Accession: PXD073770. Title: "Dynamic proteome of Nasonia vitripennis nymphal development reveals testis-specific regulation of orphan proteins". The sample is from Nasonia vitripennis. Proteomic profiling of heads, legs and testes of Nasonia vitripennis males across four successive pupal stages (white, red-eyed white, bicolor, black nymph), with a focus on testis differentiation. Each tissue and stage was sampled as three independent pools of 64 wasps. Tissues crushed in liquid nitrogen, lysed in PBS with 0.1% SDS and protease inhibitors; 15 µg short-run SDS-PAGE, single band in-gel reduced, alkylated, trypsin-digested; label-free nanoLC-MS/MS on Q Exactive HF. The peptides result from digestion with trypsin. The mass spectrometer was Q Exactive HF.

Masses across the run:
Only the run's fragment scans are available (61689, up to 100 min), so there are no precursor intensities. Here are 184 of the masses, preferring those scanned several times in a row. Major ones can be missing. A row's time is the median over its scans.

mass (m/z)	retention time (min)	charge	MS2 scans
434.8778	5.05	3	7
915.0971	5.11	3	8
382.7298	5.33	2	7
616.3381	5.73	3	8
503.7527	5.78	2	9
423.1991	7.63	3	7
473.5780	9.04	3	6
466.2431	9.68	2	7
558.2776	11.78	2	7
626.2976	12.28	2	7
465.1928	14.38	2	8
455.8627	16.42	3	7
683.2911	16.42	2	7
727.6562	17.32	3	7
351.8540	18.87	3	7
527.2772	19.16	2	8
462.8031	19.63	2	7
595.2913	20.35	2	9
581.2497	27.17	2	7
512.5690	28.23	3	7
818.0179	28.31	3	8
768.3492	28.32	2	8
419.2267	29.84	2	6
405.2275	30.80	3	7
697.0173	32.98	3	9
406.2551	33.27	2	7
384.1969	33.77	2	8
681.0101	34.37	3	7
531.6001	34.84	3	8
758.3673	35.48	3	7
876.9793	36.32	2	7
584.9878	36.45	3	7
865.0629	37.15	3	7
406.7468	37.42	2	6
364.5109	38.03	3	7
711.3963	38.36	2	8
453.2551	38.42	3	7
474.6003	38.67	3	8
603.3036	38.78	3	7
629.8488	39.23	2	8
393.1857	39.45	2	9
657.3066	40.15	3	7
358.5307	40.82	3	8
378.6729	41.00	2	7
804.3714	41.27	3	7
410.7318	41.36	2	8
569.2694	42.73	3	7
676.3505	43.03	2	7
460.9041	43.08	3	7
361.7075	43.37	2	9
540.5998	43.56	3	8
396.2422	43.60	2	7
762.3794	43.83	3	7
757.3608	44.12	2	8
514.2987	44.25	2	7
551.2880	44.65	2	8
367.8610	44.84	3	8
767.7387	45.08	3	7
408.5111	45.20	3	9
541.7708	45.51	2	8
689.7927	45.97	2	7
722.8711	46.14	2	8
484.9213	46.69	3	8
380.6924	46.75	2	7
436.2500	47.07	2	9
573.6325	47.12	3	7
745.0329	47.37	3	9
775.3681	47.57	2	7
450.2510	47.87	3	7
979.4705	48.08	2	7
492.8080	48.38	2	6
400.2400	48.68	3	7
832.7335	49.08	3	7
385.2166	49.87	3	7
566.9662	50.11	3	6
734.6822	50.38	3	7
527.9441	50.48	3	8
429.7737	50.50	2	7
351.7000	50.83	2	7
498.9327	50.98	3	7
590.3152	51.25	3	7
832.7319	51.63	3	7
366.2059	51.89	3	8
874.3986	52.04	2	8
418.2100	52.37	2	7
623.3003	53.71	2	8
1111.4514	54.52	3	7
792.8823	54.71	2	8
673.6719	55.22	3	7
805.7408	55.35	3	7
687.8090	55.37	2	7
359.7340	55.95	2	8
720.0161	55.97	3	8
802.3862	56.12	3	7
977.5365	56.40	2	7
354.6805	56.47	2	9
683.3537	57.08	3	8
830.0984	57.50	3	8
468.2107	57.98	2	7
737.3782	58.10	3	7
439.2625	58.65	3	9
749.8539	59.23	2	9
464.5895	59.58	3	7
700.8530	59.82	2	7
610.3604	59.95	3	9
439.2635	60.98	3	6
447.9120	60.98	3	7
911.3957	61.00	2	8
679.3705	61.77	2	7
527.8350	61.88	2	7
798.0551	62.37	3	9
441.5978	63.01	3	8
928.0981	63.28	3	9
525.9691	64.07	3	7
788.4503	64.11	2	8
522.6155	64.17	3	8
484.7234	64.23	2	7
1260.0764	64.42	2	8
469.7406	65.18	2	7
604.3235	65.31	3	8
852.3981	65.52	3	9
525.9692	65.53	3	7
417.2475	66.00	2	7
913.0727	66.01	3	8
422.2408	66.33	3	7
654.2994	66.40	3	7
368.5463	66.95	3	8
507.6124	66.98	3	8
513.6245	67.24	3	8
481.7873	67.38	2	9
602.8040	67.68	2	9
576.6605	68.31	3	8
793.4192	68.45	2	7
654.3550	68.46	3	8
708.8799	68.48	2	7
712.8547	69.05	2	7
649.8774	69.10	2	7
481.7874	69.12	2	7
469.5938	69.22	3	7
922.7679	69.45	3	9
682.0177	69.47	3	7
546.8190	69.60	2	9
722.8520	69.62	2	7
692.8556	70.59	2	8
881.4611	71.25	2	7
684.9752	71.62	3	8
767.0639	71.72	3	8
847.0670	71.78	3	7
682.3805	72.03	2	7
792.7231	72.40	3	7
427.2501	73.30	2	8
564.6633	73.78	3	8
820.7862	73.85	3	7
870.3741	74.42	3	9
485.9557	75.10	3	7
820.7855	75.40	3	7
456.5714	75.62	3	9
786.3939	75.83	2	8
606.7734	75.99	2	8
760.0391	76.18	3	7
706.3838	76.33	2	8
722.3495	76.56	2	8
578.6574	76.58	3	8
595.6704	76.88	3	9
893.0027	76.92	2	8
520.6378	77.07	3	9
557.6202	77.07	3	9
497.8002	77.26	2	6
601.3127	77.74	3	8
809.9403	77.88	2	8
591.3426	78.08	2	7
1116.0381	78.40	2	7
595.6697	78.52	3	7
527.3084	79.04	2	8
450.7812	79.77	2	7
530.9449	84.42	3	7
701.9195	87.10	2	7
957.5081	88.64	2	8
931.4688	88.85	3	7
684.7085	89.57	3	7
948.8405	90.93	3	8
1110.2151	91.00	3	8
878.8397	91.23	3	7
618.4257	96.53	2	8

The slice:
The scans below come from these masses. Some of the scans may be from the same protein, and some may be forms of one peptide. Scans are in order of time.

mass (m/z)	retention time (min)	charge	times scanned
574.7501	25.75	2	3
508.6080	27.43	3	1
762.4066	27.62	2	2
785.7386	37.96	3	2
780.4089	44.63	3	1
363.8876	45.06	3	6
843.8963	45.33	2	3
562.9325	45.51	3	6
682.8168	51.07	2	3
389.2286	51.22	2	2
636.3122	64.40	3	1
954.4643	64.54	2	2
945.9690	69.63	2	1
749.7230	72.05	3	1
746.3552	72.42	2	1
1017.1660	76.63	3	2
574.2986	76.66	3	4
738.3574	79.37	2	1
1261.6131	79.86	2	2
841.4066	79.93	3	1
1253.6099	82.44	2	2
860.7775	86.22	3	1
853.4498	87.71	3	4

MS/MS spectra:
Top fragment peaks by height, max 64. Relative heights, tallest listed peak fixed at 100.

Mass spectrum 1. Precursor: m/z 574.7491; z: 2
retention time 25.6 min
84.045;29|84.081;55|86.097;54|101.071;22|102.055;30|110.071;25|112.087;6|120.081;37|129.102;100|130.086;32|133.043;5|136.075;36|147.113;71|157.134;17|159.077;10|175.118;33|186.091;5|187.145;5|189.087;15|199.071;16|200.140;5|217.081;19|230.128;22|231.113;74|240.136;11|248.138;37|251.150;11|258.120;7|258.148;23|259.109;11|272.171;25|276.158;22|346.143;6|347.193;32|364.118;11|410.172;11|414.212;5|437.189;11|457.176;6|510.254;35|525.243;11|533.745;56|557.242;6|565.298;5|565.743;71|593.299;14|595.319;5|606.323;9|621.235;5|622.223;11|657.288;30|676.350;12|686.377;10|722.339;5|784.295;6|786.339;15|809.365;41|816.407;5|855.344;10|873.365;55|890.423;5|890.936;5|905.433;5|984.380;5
First choice: QFSEM(+15.99)YAEK (confidence 0.99)
Peak labels:
- 84.045: imm E-H2O
- 84.081: imm K-NH3
- 101.071: a(1)
- 102.055: imm E
- 120.081: imm F
- 129.102: y(1)-H2O
- 130.086: y(1)-NH3
- 136.075: imm Y
- 147.113: y(1)
- 189.087: internal SE-CO
- 199.071: internal SE-H2O
- 217.081: internal SE
- 248.138: a(2)
- 258.120: b(2)-H2O
- 258.148: y(2)-H2O
- 259.109: b(2)-NH3
- 276.158: y(2)
- 346.143: b(3)-NH3
- 347.193: y(3)
- 364.118: internal SEM(+15.99)
- 437.189: y(7) 2+
- 510.254: y(4)
- 565.743: prec-H2O 2+
- 621.235: b(5)-H2O
- 622.223: b(5)-NH3
- 657.288: y(5)
- 722.339: y(6)-CH4SO
- 784.295: b(6)-H2O
- 786.339: y(6)
- 809.365: y(7)-CH4SO
- 855.344: b(7)-H2O
- 873.365: y(7)
- 984.380: b(8)-H2O

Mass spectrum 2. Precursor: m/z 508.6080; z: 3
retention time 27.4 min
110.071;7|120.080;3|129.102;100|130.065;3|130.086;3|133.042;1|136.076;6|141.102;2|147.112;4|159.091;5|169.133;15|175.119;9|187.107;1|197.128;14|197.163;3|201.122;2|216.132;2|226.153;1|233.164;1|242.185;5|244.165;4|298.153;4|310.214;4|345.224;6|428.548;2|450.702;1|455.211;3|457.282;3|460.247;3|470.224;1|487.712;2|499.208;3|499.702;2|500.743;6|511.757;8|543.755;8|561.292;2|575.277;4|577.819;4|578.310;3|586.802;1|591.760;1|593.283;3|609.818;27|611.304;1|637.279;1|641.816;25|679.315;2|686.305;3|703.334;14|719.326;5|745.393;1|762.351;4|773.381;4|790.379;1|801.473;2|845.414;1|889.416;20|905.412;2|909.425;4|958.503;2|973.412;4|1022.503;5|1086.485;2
First choice: IKPVLFM(+15.99)NKM(+15.99)DR (confidence 0.90)
Peak labels:
- 120.080: imm F
- 175.119: y(1)
- 242.185: b(2)
- 511.757: y(8)-CH4SO 2+
- 543.755: y(8) 2+
- 561.292: y(9)-CH4SO 2+
- 593.283: y(9) 2+
- 609.818: y(10)-CH4SO 2+
- 641.816: y(10) 2+
- 679.315: y(5)
- 762.351: y(6)-CH4SO
- 973.412: y(7)
- 1022.503: y(8)-CH4SO
- 1086.485: y(8)
Probably mixed in: KWQDDLGR/2 at m/z 509.26, with y(3) 345.224, y(4) 460.247, y(5) 575.277, y(6) 703.334, y(7) 889.416

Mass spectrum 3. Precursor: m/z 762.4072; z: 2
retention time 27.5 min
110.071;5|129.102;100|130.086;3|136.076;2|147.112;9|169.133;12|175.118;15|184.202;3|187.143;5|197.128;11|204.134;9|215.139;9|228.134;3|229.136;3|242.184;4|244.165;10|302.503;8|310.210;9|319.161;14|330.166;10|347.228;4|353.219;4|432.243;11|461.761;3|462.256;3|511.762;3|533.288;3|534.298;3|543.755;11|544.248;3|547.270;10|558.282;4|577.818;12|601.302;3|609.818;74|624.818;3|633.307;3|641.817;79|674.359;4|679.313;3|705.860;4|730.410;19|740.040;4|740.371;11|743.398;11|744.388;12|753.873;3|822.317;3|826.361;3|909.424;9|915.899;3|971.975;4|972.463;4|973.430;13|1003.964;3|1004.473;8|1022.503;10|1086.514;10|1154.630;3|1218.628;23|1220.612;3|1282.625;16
Same neutral mass as scan 2, in a different charge state and at about the same time. Shared peaks include scan 2's b(2), y(1), y(5), y(7), y(8) 2+ and y(10) 2+.
First choice: IKPVLFM(+15.99)NKM(+15.99)DR (confidence 0.99)
Peak labels:
- 175.118: y(1)
- 242.184: b(2)
- 310.210: internal PVL
- 543.755: y(8) 2+
- 547.270: y(4)-H2O
- 609.818: y(10)-CH4SO 2+
- 633.307: y(10)-NH3 2+
- 641.817: y(10) 2+
- 679.313: y(5)
- 705.860: y(11) 2+
- 730.410: prec-CH4SO 2+
- 826.361: y(6)
- 909.424: y(7)-CH4SO
- 973.430: y(7)
- 1022.503: y(8)-CH4SO
- 1086.514: y(8)
- 1218.628: y(10)-CH4SO
- 1282.625: y(10)

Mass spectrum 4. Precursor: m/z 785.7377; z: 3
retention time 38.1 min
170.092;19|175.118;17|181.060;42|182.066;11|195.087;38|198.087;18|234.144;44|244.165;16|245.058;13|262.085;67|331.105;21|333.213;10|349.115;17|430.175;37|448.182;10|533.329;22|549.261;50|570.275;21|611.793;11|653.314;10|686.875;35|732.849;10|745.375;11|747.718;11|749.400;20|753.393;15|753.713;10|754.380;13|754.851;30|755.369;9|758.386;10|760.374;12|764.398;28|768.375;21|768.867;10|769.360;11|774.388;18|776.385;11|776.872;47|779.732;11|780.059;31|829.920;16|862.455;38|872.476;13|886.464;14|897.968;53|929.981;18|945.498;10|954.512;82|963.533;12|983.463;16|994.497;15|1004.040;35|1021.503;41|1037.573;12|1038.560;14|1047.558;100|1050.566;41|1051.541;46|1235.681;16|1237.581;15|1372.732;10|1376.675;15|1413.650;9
First choice: NM(+15.99)SVIAHVDHGKSTLTDSLVSK (confidence 0.99)
Peak labels:
- 195.087: internal HG
- 198.087: b(2)-CH4SO
- 234.144: y(2)
- 245.058: b(2)-NH3
- 262.085: b(2)
- 331.105: b(3)-H2O
- 333.213: y(3)
- 349.115: b(3)
- 430.175: b(4)-H2O
- 448.182: b(4)
- 533.329: y(5)
- 653.314: b(12) 2+
- 686.875: y(13) 2+
- 747.718: y(21) 3+
- 749.400: y(7)
- 764.398: prec-CH4SO 3+
- 769.360: b(7)
- 779.732: prec-H2O 3+
- 780.059: prec-NH3 3+
- 862.455: y(16) 2+
- 897.968: y(17) 2+
- 945.498: y(18)-H2O 2+
- 954.512: y(18) 2+
- 963.533: y(9)
- 983.463: b(9)
- 1004.040: y(19) 2+
- 1038.560: y(20)-H2O 2+
- 1047.558: y(20) 2+
- 1050.566: y(10)
- 1235.681: y(12)
- 1372.732: y(13)

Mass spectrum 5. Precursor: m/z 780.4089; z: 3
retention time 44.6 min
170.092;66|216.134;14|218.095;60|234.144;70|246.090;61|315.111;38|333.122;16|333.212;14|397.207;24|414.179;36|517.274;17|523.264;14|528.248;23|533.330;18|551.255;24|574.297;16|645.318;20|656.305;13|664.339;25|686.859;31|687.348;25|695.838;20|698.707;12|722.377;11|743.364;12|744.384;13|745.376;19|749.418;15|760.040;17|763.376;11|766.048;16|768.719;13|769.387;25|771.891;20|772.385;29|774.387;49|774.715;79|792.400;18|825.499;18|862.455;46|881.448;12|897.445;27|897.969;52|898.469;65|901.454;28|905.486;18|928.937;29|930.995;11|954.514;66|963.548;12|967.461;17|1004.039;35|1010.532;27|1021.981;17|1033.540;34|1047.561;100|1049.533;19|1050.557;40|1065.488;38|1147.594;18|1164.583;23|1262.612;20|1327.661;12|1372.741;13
Against scan 4, this peptide measures about 15.99 Da lighter. Shared peaks include scan 4's y(9), y(10), y(13), y(16) 2+, y(17) 2+, y(18) 2+, y(19) 2+ and y(20) 2+. Moved by the same mass, divided by the ion's charge: scan 4's b(3) to 333.122, b(9) to 967.461, b(12) 2+ to 645.318.
First choice: NMSVIAHVDHGKSTLTDSLVSK (confidence 0.99)
Peak labels:
- 216.134: y(2)-H2O
- 218.095: a(2)
- 234.144: y(2)
- 246.090: b(2)
- 315.111: b(3)-H2O
- 333.122: b(3)
- 333.212: y(3)
- 414.179: b(4)-H2O
- 517.274: y(10)-NH3 2+
- 528.248: b(5)-NH3
- 533.330: y(5)
- 645.318: b(12) 2+
- 698.707: y(20) 3+
- 744.384: y(14) 2+
- 749.418: y(7)
- 774.387: prec-H2O 3+
- 774.715: prec-NH3 3+
- 862.455: y(16) 2+
- 897.969: y(17) 2+
- 898.469: y(17) 2+ 13C
- 954.514: y(18) 2+
- 963.548: y(9)
- 967.461: b(9)
- 1004.039: y(19) 2+
- 1033.540: y(10)-NH3
- 1047.561: y(20) 2+
- 1050.557: y(10)
- 1372.741: y(13)

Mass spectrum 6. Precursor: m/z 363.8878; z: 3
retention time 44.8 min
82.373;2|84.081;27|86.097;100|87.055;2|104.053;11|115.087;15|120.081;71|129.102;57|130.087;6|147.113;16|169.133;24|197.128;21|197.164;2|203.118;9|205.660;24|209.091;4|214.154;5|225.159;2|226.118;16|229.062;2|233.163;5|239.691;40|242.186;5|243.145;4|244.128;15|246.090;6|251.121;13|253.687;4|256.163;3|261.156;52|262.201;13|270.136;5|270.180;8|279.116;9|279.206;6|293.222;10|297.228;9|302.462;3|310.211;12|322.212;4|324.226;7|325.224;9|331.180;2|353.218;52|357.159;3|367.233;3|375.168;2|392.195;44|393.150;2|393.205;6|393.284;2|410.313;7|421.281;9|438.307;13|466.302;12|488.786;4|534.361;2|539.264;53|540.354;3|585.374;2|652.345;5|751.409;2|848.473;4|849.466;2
Compared with scan 3, the neutral mass is about 434.16 Da lighter. Recurring here: scan 3's b(2). Shifted by that mass, divided by the ion's charge: that scan's y(6) to 392.195 (y(3) here), y(7) to 539.264 (y(4) here), y(8) to 652.345 (y(5) here), y(10) to 848.473 (y(7) here), y(11) 2+ to 488.786 (y(8) 2+ here).
First choice: IKPVLFMNK (confidence 0.99)
Peak labels:
- 84.081: imm K-NH3
- 86.097: imm L/I
- 87.055: imm N
- 104.053: imm M
- 120.081: imm F
- 129.102: y(1)-H2O
- 130.087: y(1)-NH3
- 147.113: y(1)
- 169.133: internal PV-CO
- 197.128: internal PV
- 225.159: b(2)-NH3
- 242.186: b(2)
- 243.145: y(2)-H2O
- 244.128: y(2)-NH3
- 246.090: internal MN
- 251.121: internal FM-CO
- 261.156: y(2)
- 270.136: y(4) 2+
- 279.116: internal FM
- 310.211: internal PVL
- 322.212: b(3)-NH3
- 325.224: internal KPV
- 375.168: y(3)-NH3
- 392.195: y(3)
- 410.313: a(4)
- 421.281: b(4)-NH3
- 438.307: b(4)
- 488.786: y(8) 2+
- 534.361: b(5)-NH3
- 539.264: y(4)
- 652.345: y(5)
- 751.409: y(6)
- 848.473: y(7)

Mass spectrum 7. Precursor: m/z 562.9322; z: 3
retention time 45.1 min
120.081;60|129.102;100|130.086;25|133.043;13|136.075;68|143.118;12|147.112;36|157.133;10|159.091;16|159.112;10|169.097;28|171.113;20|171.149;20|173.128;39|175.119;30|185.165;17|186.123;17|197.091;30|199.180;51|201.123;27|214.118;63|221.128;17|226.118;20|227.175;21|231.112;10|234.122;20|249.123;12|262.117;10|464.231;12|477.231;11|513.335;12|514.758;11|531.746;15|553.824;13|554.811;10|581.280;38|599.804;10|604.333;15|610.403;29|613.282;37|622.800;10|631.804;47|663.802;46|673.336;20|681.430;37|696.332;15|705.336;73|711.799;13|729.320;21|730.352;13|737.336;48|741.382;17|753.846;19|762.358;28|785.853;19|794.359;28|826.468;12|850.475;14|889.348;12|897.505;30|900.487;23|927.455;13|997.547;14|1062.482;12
First choice: VNFTVDEIRGM(+15.99)M(+15.99)DK (confidence 0.90)
Peak labels:
- 120.081: imm F
- 129.102: y(1)-H2O
- 130.086: y(1)-NH3
- 147.112: y(1)
- 186.123: a(2)
- 197.091: b(2)-NH3
- 214.118: b(2)
- 581.280: y(10)-CH4SO 2+
- 613.282: y(10) 2+
- 631.804: y(11)-CH4SO 2+
- 663.802: y(11) 2+
- 705.336: y(6)-CH4SO
- 737.336: y(12) 2+
- 762.358: y(13)-CH4SO 2+
- 794.359: y(13) 2+
- 1062.482: y(9)-CH4SO

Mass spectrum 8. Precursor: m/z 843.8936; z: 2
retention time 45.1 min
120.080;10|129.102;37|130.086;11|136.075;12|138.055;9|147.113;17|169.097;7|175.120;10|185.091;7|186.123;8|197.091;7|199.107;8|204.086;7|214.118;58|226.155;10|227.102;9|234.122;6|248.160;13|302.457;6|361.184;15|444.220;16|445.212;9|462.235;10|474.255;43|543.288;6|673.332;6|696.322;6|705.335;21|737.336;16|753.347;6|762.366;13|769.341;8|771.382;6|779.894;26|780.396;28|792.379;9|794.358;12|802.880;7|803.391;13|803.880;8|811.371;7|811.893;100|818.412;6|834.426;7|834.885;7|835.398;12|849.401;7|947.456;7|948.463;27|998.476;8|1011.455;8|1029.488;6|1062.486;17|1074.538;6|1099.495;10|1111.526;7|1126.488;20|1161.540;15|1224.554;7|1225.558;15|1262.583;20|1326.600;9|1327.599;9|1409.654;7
The same neutral mass as scan 7, at another charge and at about the same time. Recurring here: that scan's b(2), y(1), y(12) 2+ and y(13) 2+.
First choice: VNFTVDEIRGM(+15.99)M(+15.99)DK (confidence 0.99)
Peak labels:
- 120.080: imm F
- 129.102: y(1)-H2O
- 130.086: y(1)-NH3
- 147.113: y(1)
- 186.123: a(2)
- 197.091: b(2)-NH3
- 214.118: b(2)
- 361.184: b(3)
- 444.220: b(4)-H2O
- 445.212: b(4)-NH3
- 462.235: b(4)
- 543.288: b(5)-H2O
- 705.335: y(6)-CH4SO
- 737.336: y(12) 2+
- 769.341: y(6)
- 794.358: y(13) 2+
- 811.893: prec-CH4SO 2+
- 818.412: y(7)-CH4SO
- 834.885: prec-H2O 2+
- 947.456: y(8)-CH4SO
- 1011.455: y(8)
- 1062.486: y(9)-CH4SO
- 1074.538: b(9)
- 1126.488: y(9)
- 1225.558: y(10)
- 1326.600: y(11)
- 1327.599: y(11) 13C

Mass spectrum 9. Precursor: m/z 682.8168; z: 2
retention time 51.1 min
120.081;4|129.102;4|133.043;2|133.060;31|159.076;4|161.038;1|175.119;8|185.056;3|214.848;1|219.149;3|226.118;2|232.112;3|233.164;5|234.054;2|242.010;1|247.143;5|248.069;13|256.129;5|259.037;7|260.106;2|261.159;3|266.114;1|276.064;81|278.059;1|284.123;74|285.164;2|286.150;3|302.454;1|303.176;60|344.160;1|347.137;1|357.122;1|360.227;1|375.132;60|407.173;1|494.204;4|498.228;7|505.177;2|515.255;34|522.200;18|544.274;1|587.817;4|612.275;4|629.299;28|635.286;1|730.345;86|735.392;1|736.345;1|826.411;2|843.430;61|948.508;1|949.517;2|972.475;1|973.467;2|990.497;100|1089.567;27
First choice: DC(+57.02)VFITNPDQR (confidence 0.99)
Peak labels:
- 120.081: imm F
- 133.043: imm C(cam)
- 175.119: y(1)
- 219.149: internal VF-CO
- 232.112: internal C(+57.02)V-CO
- 233.164: internal FI-CO
- 247.143: internal VF
- 248.069: a(2)
- 260.106: internal C(+57.02)V
- 261.159: internal FI
- 276.064: b(2)
- 285.164: y(2)-H2O
- 286.150: y(2)-NH3
- 303.176: y(2)
- 347.137: a(3)
- 357.122: b(3)-H2O
- 360.227: internal VFI
- 375.132: b(3)
- 407.173: internal C(+57.02)VF
- 494.204: a(4)
- 498.228: y(4)-NH3
- 515.255: y(4)
- 522.200: b(4)
- 612.275: y(5)-NH3
- 629.299: y(5)
- 635.286: b(5)
- 730.345: y(6)
- 826.411: y(7)-NH3
- 843.430: y(7)
- 973.467: y(8)-NH3
- 990.497: y(8)
- 1089.567: y(9)

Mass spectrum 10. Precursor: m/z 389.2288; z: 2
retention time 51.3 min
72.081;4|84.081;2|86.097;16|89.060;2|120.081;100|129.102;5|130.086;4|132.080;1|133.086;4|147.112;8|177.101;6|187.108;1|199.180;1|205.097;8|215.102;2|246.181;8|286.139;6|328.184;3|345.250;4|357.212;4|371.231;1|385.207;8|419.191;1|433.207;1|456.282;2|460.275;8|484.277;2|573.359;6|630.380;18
First choice: FGIDVVK (confidence 0.99)
Peak labels:
- 72.081: imm V
- 84.081: imm K-NH3
- 86.097: imm L/I
- 120.081: imm F
- 129.102: y(1)-H2O
- 130.086: y(1)-NH3
- 147.112: y(1)
- 177.101: a(2)
- 187.108: internal DV-CO
- 205.097: b(2)
- 215.102: internal DV
- 246.181: y(2)
- 286.139: internal GID
- 328.184: internal IDV
- 345.250: y(3)
- 385.207: internal GIDV
- 433.207: b(4)
- 460.275: y(4)
- 573.359: y(5)
- 630.380: y(6)

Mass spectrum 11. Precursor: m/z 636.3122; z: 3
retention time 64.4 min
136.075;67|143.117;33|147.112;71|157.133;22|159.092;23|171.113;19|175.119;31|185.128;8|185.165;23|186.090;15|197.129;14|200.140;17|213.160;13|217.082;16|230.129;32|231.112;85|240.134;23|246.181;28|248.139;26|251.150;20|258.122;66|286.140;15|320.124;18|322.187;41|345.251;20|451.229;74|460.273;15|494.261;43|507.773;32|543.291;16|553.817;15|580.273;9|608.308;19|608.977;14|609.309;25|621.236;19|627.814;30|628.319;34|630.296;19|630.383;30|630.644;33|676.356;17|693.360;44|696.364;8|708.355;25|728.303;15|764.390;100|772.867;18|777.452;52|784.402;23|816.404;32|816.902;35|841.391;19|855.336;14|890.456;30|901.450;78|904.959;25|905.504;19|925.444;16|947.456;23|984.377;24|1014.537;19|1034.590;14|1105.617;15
Relative to scan 1, this peptide measures about 758.43 Da heavier. Shared peaks include scan 1's y(1). Shifted by that mass, divided by the ion's charge: that scan's y(2) to 1034.590 (y(9) here), y(3) to 1105.617 (y(10) here), y(7) 2+ to 816.404 (y(14) 2+ here).
First choice: QFSEM(+15.99)YAEKFGIDVVK (confidence 0.99)
Peak labels:
- 136.075: imm Y
- 147.112: y(1)
- 246.181: y(2)
- 248.139: a(2)
- 258.122: b(2)-H2O
- 286.140: internal GID
- 345.251: y(3)
- 460.273: y(4)
- 621.236: b(5)-H2O
- 630.383: y(6)
- 630.644: prec-NH3 3+
- 708.355: y(12) 2+
- 777.452: y(7)
- 784.402: y(14)-CH4SO 2+
- 816.404: y(14) 2+
- 816.902: y(14) 2+ 13C
- 855.336: b(7)-H2O
- 984.377: b(8)-H2O
- 1034.590: y(9)
- 1105.617: y(10)
Probably mixed in: WAIHALEEFR/2 at m/z 636.33, with y(1) 175.119, y(2) 322.187, y(3) 451.229, y(4) 580.273, y(5) 693.360, y(6) 764.390, y(7) 901.450, y(8) 1014.537

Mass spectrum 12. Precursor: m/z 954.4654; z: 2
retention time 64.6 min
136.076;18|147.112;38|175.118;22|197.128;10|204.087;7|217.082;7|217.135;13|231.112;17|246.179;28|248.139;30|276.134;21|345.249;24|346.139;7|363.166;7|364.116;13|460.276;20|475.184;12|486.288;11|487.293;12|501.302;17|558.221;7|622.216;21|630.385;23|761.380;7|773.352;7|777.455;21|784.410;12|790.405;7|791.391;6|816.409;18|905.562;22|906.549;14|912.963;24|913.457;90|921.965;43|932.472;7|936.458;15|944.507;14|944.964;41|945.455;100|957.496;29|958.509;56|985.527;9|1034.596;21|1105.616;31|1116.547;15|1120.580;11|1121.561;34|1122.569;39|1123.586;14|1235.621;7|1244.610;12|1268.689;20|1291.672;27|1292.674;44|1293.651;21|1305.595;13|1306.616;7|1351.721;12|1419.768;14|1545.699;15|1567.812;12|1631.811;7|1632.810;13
First choice: QFSEM(+15.99)YAEKFGIDVVK via the M+1 peak (confidence 0.99)
Peak labels:
- 136.076: imm Y
- 147.112: y(1)
- 217.082: internal SE
- 246.179: y(2)
- 248.139: a(2)
- 276.134: b(2)
- 345.249: y(3)
- 346.139: b(3)-NH3
- 363.166: b(3)
- 364.116: internal SEM(+15.99)
- 460.276: y(4)
- 475.184: b(4)-NH3
- 622.216: b(5)-NH3
- 630.385: y(6)
- 777.455: y(7)
- 816.409: y(14) 2+
- 905.562: y(8)
- 921.965: prec-CH4SO 2+
- 944.964: prec-H2O 2+
- 945.455: prec-NH3 2+
- 1034.596: y(9)
- 1105.616: y(10)
- 1268.689: y(11)
- 1351.721: y(12)-CH4SO
- 1631.811: y(14)
- 1632.810: y(14) 13C

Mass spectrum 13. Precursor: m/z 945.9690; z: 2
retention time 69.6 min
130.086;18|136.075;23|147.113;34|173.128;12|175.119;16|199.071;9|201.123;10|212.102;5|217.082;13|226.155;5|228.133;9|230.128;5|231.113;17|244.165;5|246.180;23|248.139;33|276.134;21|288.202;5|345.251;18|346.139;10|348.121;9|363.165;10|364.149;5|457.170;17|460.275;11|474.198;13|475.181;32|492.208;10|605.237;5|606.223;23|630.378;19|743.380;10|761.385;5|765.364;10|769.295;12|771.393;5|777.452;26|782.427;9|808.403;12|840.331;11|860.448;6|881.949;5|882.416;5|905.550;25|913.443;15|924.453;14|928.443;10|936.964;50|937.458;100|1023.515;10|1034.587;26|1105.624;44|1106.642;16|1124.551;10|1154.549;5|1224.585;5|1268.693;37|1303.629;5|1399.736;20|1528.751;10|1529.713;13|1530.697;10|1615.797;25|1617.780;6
Against scan 11, the neutral mass is about 15.99 Da lighter. Shared peaks include that scan's y(1), y(2), y(3), y(4), y(6), y(7), y(9) and y(10). Shifted by that mass, divided by the ion's charge: that scan's y(14) 2+ to 808.403.
First choice: QFSEMYAEKFGIDVVK (confidence 0.99)
Peak labels:
- 130.086: y(1)-NH3
- 136.075: imm Y
- 147.113: y(1)
- 199.071: internal SE-H2O
- 217.082: internal SE
- 246.180: y(2)
- 248.139: a(2)
- 276.134: b(2)
- 345.251: y(3)
- 346.139: b(3)-NH3
- 348.121: internal SEM
- 363.165: b(3)
- 364.149: internal FSE
- 460.275: y(4)
- 474.198: b(4)-H2O
- 475.181: b(4)-NH3
- 492.208: b(4)
- 605.237: b(5)-H2O
- 606.223: b(5)-NH3
- 630.378: y(6)
- 769.295: b(6)-NH3
- 777.452: y(7)
- 808.403: y(14) 2+
- 840.331: b(7)-NH3
- 881.949: y(15) 2+
- 905.550: y(8)
- 936.964: prec-H2O 2+
- 937.458: prec-NH3 2+
- 1034.587: y(9)
- 1105.624: y(10)
- 1268.693: y(11)
- 1399.736: y(12)
- 1528.751: y(13)
- 1615.797: y(14)

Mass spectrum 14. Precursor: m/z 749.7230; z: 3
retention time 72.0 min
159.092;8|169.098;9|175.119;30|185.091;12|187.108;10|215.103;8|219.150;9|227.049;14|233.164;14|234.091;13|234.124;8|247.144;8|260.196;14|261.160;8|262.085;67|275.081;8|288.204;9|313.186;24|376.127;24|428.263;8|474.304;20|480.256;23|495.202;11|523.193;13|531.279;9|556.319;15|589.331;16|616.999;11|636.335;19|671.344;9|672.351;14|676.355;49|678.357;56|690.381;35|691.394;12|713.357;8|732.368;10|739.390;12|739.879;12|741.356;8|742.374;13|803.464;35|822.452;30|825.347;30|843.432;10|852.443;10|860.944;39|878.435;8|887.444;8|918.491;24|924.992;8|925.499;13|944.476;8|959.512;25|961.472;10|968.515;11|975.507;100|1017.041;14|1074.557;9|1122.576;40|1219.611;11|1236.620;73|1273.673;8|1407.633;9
First choice: VDPSKGSVGFGSGLHGWAFTLK (confidence 0.99)
Peak labels:
- 159.092: imm W
- 187.108: a(2)
- 215.103: b(2)
- 260.196: y(2)
- 313.186: internal PSK
- 480.256: y(8) 2+
- 671.344: b(7)
- 678.357: y(20) 3+
- 713.357: b(15) 2+
- 739.390: y(14) 2+
- 822.452: y(7)
- 852.443: y(17)-NH3 2+
- 860.944: y(17) 2+
- 924.992: y(18) 2+
- 925.499: y(18) 2+ 13C
- 959.512: y(8)
- 968.515: y(19) 2+
- 1017.041: y(20) 2+
- 1074.557: y(21) 2+
- 1273.673: y(12)

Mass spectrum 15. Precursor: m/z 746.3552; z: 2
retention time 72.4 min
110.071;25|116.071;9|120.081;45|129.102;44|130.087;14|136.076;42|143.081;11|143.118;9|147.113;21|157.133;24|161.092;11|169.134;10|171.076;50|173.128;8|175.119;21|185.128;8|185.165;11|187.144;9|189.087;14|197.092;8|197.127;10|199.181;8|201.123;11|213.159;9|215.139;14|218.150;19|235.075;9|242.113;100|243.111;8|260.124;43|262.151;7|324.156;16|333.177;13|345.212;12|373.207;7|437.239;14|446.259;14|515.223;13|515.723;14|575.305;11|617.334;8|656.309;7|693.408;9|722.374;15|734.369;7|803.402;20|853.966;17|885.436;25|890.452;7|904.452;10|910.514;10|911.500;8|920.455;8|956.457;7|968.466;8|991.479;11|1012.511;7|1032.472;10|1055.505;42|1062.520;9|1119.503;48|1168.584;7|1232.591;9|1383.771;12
First choice: STAISM(+15.99)YFELDAK (confidence 0.99)
Peak labels:
- 120.081: imm F
- 129.102: y(1)-H2O
- 130.087: y(1)-NH3
- 136.076: imm Y
- 147.113: y(1)
- 157.133: internal AI-CO
- 161.092: a(2)
- 171.076: b(2)-H2O
- 185.128: internal AI
- 189.087: b(2)
- 201.123: y(2)-NH3
- 218.150: y(2)
- 235.075: internal SM(+15.99)
- 242.113: b(3)-H2O
- 260.124: b(3)
- 333.177: y(3)
- 345.212: a(4)
- 373.207: b(4)
- 446.259: y(4)
- 575.305: y(5)
- 722.374: y(6)
- 885.436: y(7)
- 968.466: y(8)-CH4SO
- 1032.472: y(8)
- 1055.505: y(9)-CH4SO
- 1119.503: y(9)
- 1168.584: y(10)-CH4SO
- 1232.591: y(10)

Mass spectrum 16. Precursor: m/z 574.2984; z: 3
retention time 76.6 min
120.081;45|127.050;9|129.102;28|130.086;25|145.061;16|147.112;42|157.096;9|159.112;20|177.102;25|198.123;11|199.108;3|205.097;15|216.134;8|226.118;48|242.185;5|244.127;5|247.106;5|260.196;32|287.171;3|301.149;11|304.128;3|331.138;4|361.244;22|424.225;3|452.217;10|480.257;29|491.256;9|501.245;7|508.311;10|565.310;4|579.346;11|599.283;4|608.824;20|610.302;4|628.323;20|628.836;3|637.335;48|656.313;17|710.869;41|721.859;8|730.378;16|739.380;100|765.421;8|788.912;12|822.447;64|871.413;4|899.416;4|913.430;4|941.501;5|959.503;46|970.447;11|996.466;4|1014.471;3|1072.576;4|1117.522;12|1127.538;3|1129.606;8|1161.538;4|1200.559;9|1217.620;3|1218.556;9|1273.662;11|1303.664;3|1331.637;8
Compared with scan 14, the neutral mass is about 526.27 Da lighter. The peaks in common include scan 14's y(2), y(7), y(8), y(8) 2+, y(12) and y(14) 2+.
First choice: GSVGFGSGLHGWAFTLK (confidence 0.99)
Peak labels:
- 120.081: imm F
- 127.050: b(2)-H2O
- 129.102: y(1)-H2O
- 130.086: y(1)-NH3
- 145.061: b(2)
- 147.112: y(1)
- 157.096: internal VG
- 177.102: internal GF-CO
- 205.097: internal GF
- 216.134: a(3)
- 226.118: b(3)-H2O
- 242.185: y(2)-H2O
- 244.127: b(3)
- 260.196: y(2)
- 301.149: b(4)
- 361.244: y(3)
- 480.257: y(8) 2+
- 508.311: y(4)
- 565.310: y(10) 2+
- 579.346: y(5)
- 608.824: y(11) 2+
- 628.323: y(12)-H2O 2+
- 637.335: y(12) 2+
- 710.869: y(13) 2+
- 730.378: y(14)-H2O 2+
- 739.380: y(14) 2+
- 765.421: y(6)
- 788.912: y(15) 2+
- 822.447: y(7)
- 941.501: y(8)-H2O
- 959.503: y(8)
- 1129.606: y(10)
- 1273.662: y(12)

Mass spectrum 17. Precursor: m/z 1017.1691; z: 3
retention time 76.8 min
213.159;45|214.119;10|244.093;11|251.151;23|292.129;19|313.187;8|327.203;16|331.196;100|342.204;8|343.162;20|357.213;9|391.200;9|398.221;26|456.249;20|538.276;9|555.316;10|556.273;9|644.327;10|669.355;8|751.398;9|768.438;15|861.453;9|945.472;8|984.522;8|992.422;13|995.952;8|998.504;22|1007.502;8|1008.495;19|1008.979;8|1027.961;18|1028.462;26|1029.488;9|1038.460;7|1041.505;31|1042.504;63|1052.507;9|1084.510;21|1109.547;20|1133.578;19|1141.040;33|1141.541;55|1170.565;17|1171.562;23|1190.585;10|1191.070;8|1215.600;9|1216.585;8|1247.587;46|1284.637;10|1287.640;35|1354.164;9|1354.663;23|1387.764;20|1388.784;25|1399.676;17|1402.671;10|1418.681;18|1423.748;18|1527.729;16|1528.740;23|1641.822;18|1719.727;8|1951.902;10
First choice: IVENVNVIIATYSDDDGPM(+15.99)GEVRVDPSK via the M+1 peak (confidence 0.98)
Peak labels:
- 213.159: b(2)
- 214.119: internal NV
- 244.093: internal EN
- 313.187: y(3)-H2O
- 327.203: internal NVI
- 331.196: y(3)
- 342.204: b(3)
- 343.162: internal VEN
- 456.249: b(4)
- 555.316: b(5)
- 644.327: y(12) 2+
- 669.355: b(6)
- 751.398: b(7)-NH3
- 768.438: b(7)
- 992.422: y(18) 2+
- 995.952: y(19)-CH4SO 2+
- 1027.961: y(19) 2+
- 1028.462: y(19) 2+ 13C
- 1052.507: y(20)-CH4SO 2+
- 1084.510: y(20) 2+
- 1133.578: y(10)
- 1141.040: y(21) 2+
- 1141.541: y(21) 2+ 13C
- 1190.585: y(22) 2+
- 1215.600: y(23)-CH4SO 2+
- 1247.587: y(23) 2+
- 1287.640: y(12)
- 1354.164: y(25) 2+
- 1354.663: y(25) 2+ 13C
- 1399.676: b(26)-NH3 2+
- 1402.671: y(13)
- 1418.681: y(26) 2+
- 1719.727: y(16)

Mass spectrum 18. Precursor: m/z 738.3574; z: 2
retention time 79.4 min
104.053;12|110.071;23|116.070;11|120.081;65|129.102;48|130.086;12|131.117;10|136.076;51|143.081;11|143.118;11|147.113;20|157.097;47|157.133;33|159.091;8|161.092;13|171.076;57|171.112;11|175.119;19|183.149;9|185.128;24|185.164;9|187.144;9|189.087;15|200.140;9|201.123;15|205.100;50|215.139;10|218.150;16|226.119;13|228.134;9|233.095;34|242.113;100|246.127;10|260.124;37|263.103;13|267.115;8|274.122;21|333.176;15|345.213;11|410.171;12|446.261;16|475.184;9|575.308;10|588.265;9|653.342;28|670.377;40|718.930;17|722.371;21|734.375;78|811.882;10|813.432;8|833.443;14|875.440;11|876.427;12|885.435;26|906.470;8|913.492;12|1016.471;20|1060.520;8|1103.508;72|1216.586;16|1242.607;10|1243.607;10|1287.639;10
Against scan 15, the neutral mass is about 16.00 Da lighter. Shared peaks include scan 15's b(3), y(1), y(2), y(3), y(4), y(5), y(6) and y(7). Shifted by that mass: that scan's y(8) to 1016.471, y(9) to 1103.508, y(10) to 1216.586.
First choice: STAISMYFELDAK (confidence 0.99)
Peak labels:
- 104.053: imm M
- 120.081: imm F
- 129.102: y(1)-H2O
- 130.086: y(1)-NH3
- 136.076: imm Y
- 147.113: y(1)
- 157.133: internal AI-CO
- 161.092: a(2)
- 171.076: b(2)-H2O
- 185.128: internal AI
- 189.087: b(2)
- 200.140: y(2)-H2O
- 201.123: y(2)-NH3
- 218.150: y(2)
- 242.113: b(3)-H2O
- 260.124: b(3)
- 333.176: y(3)
- 446.261: y(4)
- 575.308: y(5)
- 722.371: y(6)
- 885.435: y(7)
- 1016.471: y(8)
- 1103.508: y(9)
- 1216.586: y(10)
- 1287.639: y(11)

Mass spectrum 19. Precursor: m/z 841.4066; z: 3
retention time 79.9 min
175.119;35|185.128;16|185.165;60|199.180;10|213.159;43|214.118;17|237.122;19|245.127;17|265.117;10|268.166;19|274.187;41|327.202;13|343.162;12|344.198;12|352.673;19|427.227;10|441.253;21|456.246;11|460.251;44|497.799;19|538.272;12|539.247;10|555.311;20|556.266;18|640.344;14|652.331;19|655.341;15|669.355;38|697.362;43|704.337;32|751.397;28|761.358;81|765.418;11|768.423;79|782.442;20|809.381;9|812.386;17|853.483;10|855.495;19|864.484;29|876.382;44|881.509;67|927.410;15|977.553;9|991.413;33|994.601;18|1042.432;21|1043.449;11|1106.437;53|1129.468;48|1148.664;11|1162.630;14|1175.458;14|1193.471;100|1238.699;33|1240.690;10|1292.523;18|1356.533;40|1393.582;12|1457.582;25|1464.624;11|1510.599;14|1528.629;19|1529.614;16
First choice: IVENVNVIIATYSDDDGPM(+15.99)GEVR (confidence 0.99)
Peak labels:
- 175.119: y(1)
- 185.128: internal IA
- 185.165: a(2)
- 213.159: b(2)
- 214.118: internal NV
- 237.122: internal TY-CO
- 265.117: internal TY
- 274.187: y(2)
- 327.202: internal NVI
- 343.162: internal VEN
- 352.673: y(6) 2+
- 427.227: internal NVNV
- 456.246: b(4)
- 460.251: y(4)
- 555.311: b(5)
- 640.344: y(6)-CH4SO
- 652.331: b(6)-NH3
- 669.355: b(6)
- 697.362: y(7)-CH4SO
- 704.337: y(6)
- 751.397: b(7)-NH3
- 761.358: y(7)
- 768.423: b(7)
- 812.386: y(8)-CH4SO
- 864.484: b(8)-NH3
- 876.382: y(8)
- 881.509: b(8)
- 927.410: y(9)-CH4SO
- 991.413: y(9)
- 1106.437: y(10)
- 1129.468: y(11)-CH4SO
- 1148.664: b(11)-H2O
- 1175.458: y(11)-H2O
- 1193.471: y(11)
- 1356.533: y(12)
- 1393.582: y(13)-CH4SO
- 1457.582: y(13)
- 1464.624: y(14)-CH4SO
- 1510.599: y(14)-H2O
- 1528.629: y(14)

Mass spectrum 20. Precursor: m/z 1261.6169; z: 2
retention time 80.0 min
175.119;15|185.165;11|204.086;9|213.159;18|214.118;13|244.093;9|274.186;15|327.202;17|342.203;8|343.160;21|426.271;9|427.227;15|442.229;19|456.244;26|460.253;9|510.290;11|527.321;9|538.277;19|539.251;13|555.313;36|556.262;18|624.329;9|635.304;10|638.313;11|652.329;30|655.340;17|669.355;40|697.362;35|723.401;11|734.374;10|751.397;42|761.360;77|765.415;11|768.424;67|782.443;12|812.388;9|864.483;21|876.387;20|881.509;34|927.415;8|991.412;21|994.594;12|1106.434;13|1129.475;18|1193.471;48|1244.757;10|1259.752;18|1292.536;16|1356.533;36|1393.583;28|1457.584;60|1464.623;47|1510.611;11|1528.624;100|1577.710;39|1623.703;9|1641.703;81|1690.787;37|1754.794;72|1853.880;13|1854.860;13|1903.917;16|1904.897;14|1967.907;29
The same neutral mass as scan 19, at another charge and at about the same time. The peaks in common include scan 19's y(7), y(8), y(9), y(10), y(11), y(12), y(13) and y(14).
First choice: IVENVNVIIATYSDDDGPM(+15.99)GEVR (confidence 0.90)
Peak labels:
- 175.119: y(1)
- 185.165: a(2)
- 213.159: b(2)
- 214.118: internal NV
- 244.093: internal EN
- 274.186: y(2)
- 327.202: internal NVI
- 342.203: b(3)
- 343.160: internal VEN
- 426.271: internal VNVI
- 427.227: internal NVNV
- 442.229: internal VENV
- 456.244: b(4)
- 460.253: y(4)
- 527.321: a(5)
- 555.313: b(5)
- 652.329: b(6)-NH3
- 669.355: b(6)
- 697.362: y(7)-CH4SO
- 751.397: b(7)-NH3
- 761.360: y(7)
- 768.424: b(7)
- 812.388: y(8)-CH4SO
- 864.483: b(8)-NH3
- 876.387: y(8)
- 881.509: b(8)
- 927.415: y(9)-CH4SO
- 991.412: y(9)
- 994.594: b(9)
- 1106.434: y(10)
- 1129.475: y(11)-CH4SO
- 1193.471: y(11)
- 1292.536: y(12)-CH4SO
- 1356.533: y(12)
- 1393.583: y(13)-CH4SO
- 1457.584: y(13)
- 1464.623: y(14)-CH4SO
- 1510.611: y(14)-H2O
- 1528.624: y(14)
- 1577.710: y(15)-CH4SO
- 1623.703: y(15)-H2O
- 1641.703: y(15)
- 1690.787: y(16)-CH4SO
- 1754.794: y(16)
- 1967.907: y(18)

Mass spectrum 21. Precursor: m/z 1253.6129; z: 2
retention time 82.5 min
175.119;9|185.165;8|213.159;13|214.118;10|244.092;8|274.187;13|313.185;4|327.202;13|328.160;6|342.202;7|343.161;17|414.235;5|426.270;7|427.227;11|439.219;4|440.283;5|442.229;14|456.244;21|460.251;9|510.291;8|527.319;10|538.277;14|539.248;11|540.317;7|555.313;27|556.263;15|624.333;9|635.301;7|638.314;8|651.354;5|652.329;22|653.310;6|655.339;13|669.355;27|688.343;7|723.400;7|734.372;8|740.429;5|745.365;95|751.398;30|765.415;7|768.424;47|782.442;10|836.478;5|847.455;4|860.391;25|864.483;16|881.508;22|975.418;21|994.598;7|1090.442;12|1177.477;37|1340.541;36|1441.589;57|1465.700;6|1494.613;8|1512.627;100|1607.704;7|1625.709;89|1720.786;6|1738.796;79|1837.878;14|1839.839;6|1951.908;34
Against scan 19, this peptide measures about 15.99 Da lighter. Recurring here: that scan's b(4), b(5), b(6), b(7), b(8), y(1), y(2) and y(4). Shifted by that mass: scan 19's y(6) to 688.343, y(7) to 745.365, y(8) to 860.391, y(9) to 975.418, y(10) to 1090.442.
First choice: IVENVNVIIATYSDDDGPMGEVR (confidence 0.99)
Peak labels:
- 175.119: y(1)
- 185.165: a(2)
- 213.159: b(2)
- 214.118: internal NV
- 244.092: internal EN
- 274.187: y(2)
- 313.185: internal VNV
- 327.202: internal NVI
- 328.160: internal NVN
- 342.202: b(3)
- 343.161: internal VEN
- 426.270: internal VNVI
- 427.227: internal NVNV
- 439.219: b(4)-NH3
- 440.283: internal NVII
- 442.229: internal VENV
- 456.244: b(4)
- 460.251: y(4)
- 527.319: a(5)
- 555.313: b(5)
- 652.329: b(6)-NH3
- 669.355: b(6)
- 688.343: y(6)
- 740.429: a(7)
- 745.365: y(7)
- 751.398: b(7)-NH3
- 768.424: b(7)
- 860.391: y(8)
- 864.483: b(8)-NH3
- 881.508: b(8)
- 975.418: y(9)
- 994.598: b(9)
- 1090.442: y(10)
- 1177.477: y(11)
- 1340.541: y(12)
- 1441.589: y(13)
- 1494.613: y(14)-H2O
- 1512.627: y(14)
- 1607.704: y(15)-H2O
- 1625.709: y(15)
- 1720.786: y(16)-H2O
- 1738.796: y(16)
- 1951.908: y(18)

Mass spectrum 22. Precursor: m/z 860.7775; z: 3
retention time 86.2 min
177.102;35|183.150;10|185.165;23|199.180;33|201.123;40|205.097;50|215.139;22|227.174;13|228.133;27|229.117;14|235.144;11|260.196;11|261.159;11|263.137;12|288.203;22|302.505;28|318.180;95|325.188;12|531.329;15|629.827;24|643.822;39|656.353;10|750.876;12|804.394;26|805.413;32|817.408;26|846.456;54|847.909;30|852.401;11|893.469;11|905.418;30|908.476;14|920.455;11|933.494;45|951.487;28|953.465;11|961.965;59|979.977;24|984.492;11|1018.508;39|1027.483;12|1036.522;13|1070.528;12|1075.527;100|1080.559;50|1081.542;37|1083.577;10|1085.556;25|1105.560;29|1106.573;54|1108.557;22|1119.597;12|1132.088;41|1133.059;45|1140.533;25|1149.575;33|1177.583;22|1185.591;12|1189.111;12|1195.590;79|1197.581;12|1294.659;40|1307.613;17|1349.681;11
First choice: GFLINLIDSPGHVDFSSEVTAALR, carrying a sodium ion in place of a proton (+21.982 Da) at an undetermined site (confidence 0.90)
Peak labels:
- 177.102: a(2)
- 199.180: internal LI-CO
- 201.123: internal VT
- 205.097: b(2)
- 227.174: internal LI
- 228.133: internal IN
- 229.117: internal EV
- 261.159: internal FL
- 288.203: y(2)
- 318.180: b(3)
- 531.329: y(5)
- 643.822: b(12) 2+
- 750.876: b(14) 2+
- 846.456: y(8)
- 905.418: y(17) 2+
- 908.476: b(8)
- 933.494: y(9)
- 953.465: y(18)-NH3 2+
- 961.965: y(18) 2+
- 1018.508: y(19) 2+
- 1075.527: y(20) 2+
- 1080.559: y(10)
- 1132.088: y(21) 2+
- 1149.575: b(11)
- 1177.583: y(11)-H2O
- 1195.590: y(11)
- 1294.659: y(12)

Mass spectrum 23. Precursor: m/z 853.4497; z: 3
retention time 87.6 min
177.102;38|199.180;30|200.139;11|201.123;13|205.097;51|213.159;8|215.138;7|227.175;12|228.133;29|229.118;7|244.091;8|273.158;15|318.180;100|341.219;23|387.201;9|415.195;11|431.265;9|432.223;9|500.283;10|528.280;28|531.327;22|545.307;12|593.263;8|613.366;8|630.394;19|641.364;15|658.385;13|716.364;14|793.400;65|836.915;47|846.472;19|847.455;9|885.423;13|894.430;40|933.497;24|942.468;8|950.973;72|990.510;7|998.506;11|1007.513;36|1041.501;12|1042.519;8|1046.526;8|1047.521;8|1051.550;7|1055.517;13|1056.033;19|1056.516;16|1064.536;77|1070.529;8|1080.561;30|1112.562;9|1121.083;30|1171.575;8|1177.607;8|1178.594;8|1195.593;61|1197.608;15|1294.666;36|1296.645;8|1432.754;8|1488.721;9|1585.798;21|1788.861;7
Compared with scan 22, the neutral mass is about 21.98 Da lighter. Shared peaks include that scan's b(2), b(3), y(5), y(8), y(9), y(10), y(11) and y(12). Moved by the same mass, divided by the ion's charge: that scan's y(17) 2+ to 894.430, y(18) 2+ to 950.973, y(19) 2+ to 1007.513, y(20) 2+ to 1064.536, y(21) 2+ to 1121.083.
First choice: GFLINLIDSPGHVDFSSEVTAALR (confidence 0.99)
Peak labels:
- 177.102: a(2)
- 199.180: internal LI-CO
- 200.139: internal IN-CO
- 201.123: internal VT
- 205.097: b(2)
- 227.175: internal LI
- 228.133: internal IN
- 229.118: internal ID
- 318.180: b(3)
- 341.219: internal LIN
- 431.265: b(4)
- 528.280: b(5)-NH3
- 531.327: y(5)
- 545.307: b(5)
- 613.366: y(6)-NH3
- 630.394: y(6)
- 641.364: b(6)-NH3
- 658.385: b(6)
- 716.364: y(13) 2+
- 793.400: y(15) 2+
- 836.915: y(16) 2+
- 846.472: y(8)
- 885.423: y(17)-H2O 2+
- 894.430: y(17) 2+
- 933.497: y(9)
- 950.973: y(18) 2+
- 998.506: y(19)-H2O 2+
- 1007.513: y(19) 2+
- 1056.033: b(20)-H2O 2+
- 1056.516: b(20)-NH3 2+
- 1064.536: y(20) 2+
- 1080.561: y(10)
- 1112.562: y(21)-NH3 2+
- 1121.083: y(21) 2+
- 1195.593: y(11)
- 1294.666: y(12)
- 1585.798: y(15)

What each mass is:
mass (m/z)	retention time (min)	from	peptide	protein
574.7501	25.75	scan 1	QFSEM(+15.99)YAEK	Tr-type G domain-containing protein (A0A7M7G7I0)
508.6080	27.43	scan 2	IKPVLFM(+15.99)NKM(+15.99)DR	Tr-type G domain-containing protein (A0A7M7G7I0)
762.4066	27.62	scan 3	IKPVLFM(+15.99)NKM(+15.99)DR	Tr-type G domain-containing protein (A0A7M7G7I0)
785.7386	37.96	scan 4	NM(+15.99)SVIAHVDHGKSTLTDSLVSK	Tr-type G domain-containing protein (A0A7M7G7I0)
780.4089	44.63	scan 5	NMSVIAHVDHGKSTLTDSLVSK	Tr-type G domain-containing protein (A0A7M7G7I0)
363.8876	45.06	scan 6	IKPVLFMNK	Tr-type G domain-containing protein (A0A7M7G7I0)
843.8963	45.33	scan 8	VNFTVDEIRGM(+15.99)M(+15.99)DK	Tr-type G domain-containing protein (A0A7M7G7I0)
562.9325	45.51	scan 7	VNFTVDEIRGM(+15.99)M(+15.99)DK	Tr-type G domain-containing protein (A0A7M7G7I0)
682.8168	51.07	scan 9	DC(+57.02)VFITNPDQR	Tr-type G domain-containing protein (A0A7M7G7I0)
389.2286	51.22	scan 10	FGIDVVK	Tr-type G domain-containing protein (A0A7M7G7I0)
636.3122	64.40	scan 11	QFSEM(+15.99)YAEKFGIDVVK	Tr-type G domain-containing protein (A0A7M7G7I0)
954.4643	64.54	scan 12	QFSEM(+15.99)YAEKFGIDVVK via the M+1 peak	Tr-type G domain-containing protein (A0A7M7G7I0)
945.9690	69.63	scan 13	QFSEMYAEKFGIDVVK	Tr-type G domain-containing protein (A0A7M7G7I0)
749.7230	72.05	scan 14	VDPSKGSVGFGSGLHGWAFTLK	Tr-type G domain-containing protein (A0A7M7G7I0)
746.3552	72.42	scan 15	STAISM(+15.99)YFELDAK	Tr-type G domain-containing protein (A0A7M7G7I0)
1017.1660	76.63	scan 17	IVENVNVIIATYSDDDGPM(+15.99)GEVRVDPSK via the M+1 peak	Tr-type G domain-containing protein (A0A7M7G7I0)
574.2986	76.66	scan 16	GSVGFGSGLHGWAFTLK	Tr-type G domain-containing protein (A0A7M7G7I0)
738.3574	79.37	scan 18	STAISMYFELDAK	Tr-type G domain-containing protein (A0A7M7G7I0)
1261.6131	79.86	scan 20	IVENVNVIIATYSDDDGPM(+15.99)GEVR	Tr-type G domain-containing protein (A0A7M7G7I0)
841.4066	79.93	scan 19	IVENVNVIIATYSDDDGPM(+15.99)GEVR	Tr-type G domain-containing protein (A0A7M7G7I0)
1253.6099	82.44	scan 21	IVENVNVIIATYSDDDGPMGEVR	Tr-type G domain-containing protein (A0A7M7G7I0)
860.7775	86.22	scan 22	GFLINLIDSPGHVDFSSEVTAALR, carrying a sodium ion in place of a proton (+21.982 Da) at an undetermined site	Tr-type G domain-containing protein (A0A7M7G7I0)
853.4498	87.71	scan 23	GFLINLIDSPGHVDFSSEVTAALR	Tr-type G domain-containing protein (A0A7M7G7I0)

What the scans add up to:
- Scans 1, 2, 3, 4, 5, 6, 7, 8, 9, 10, 11, 12, 13, 14, 15, 16, 17, 18, 19, 20, 21, 22 and 23: 14 peptides of Tr-type G domain-containing protein (A0A7M7G7I0). These scans cover residues 2-15, 21-42, 72-95, 101-124, 155-166 and 185-245 of its 844 residues.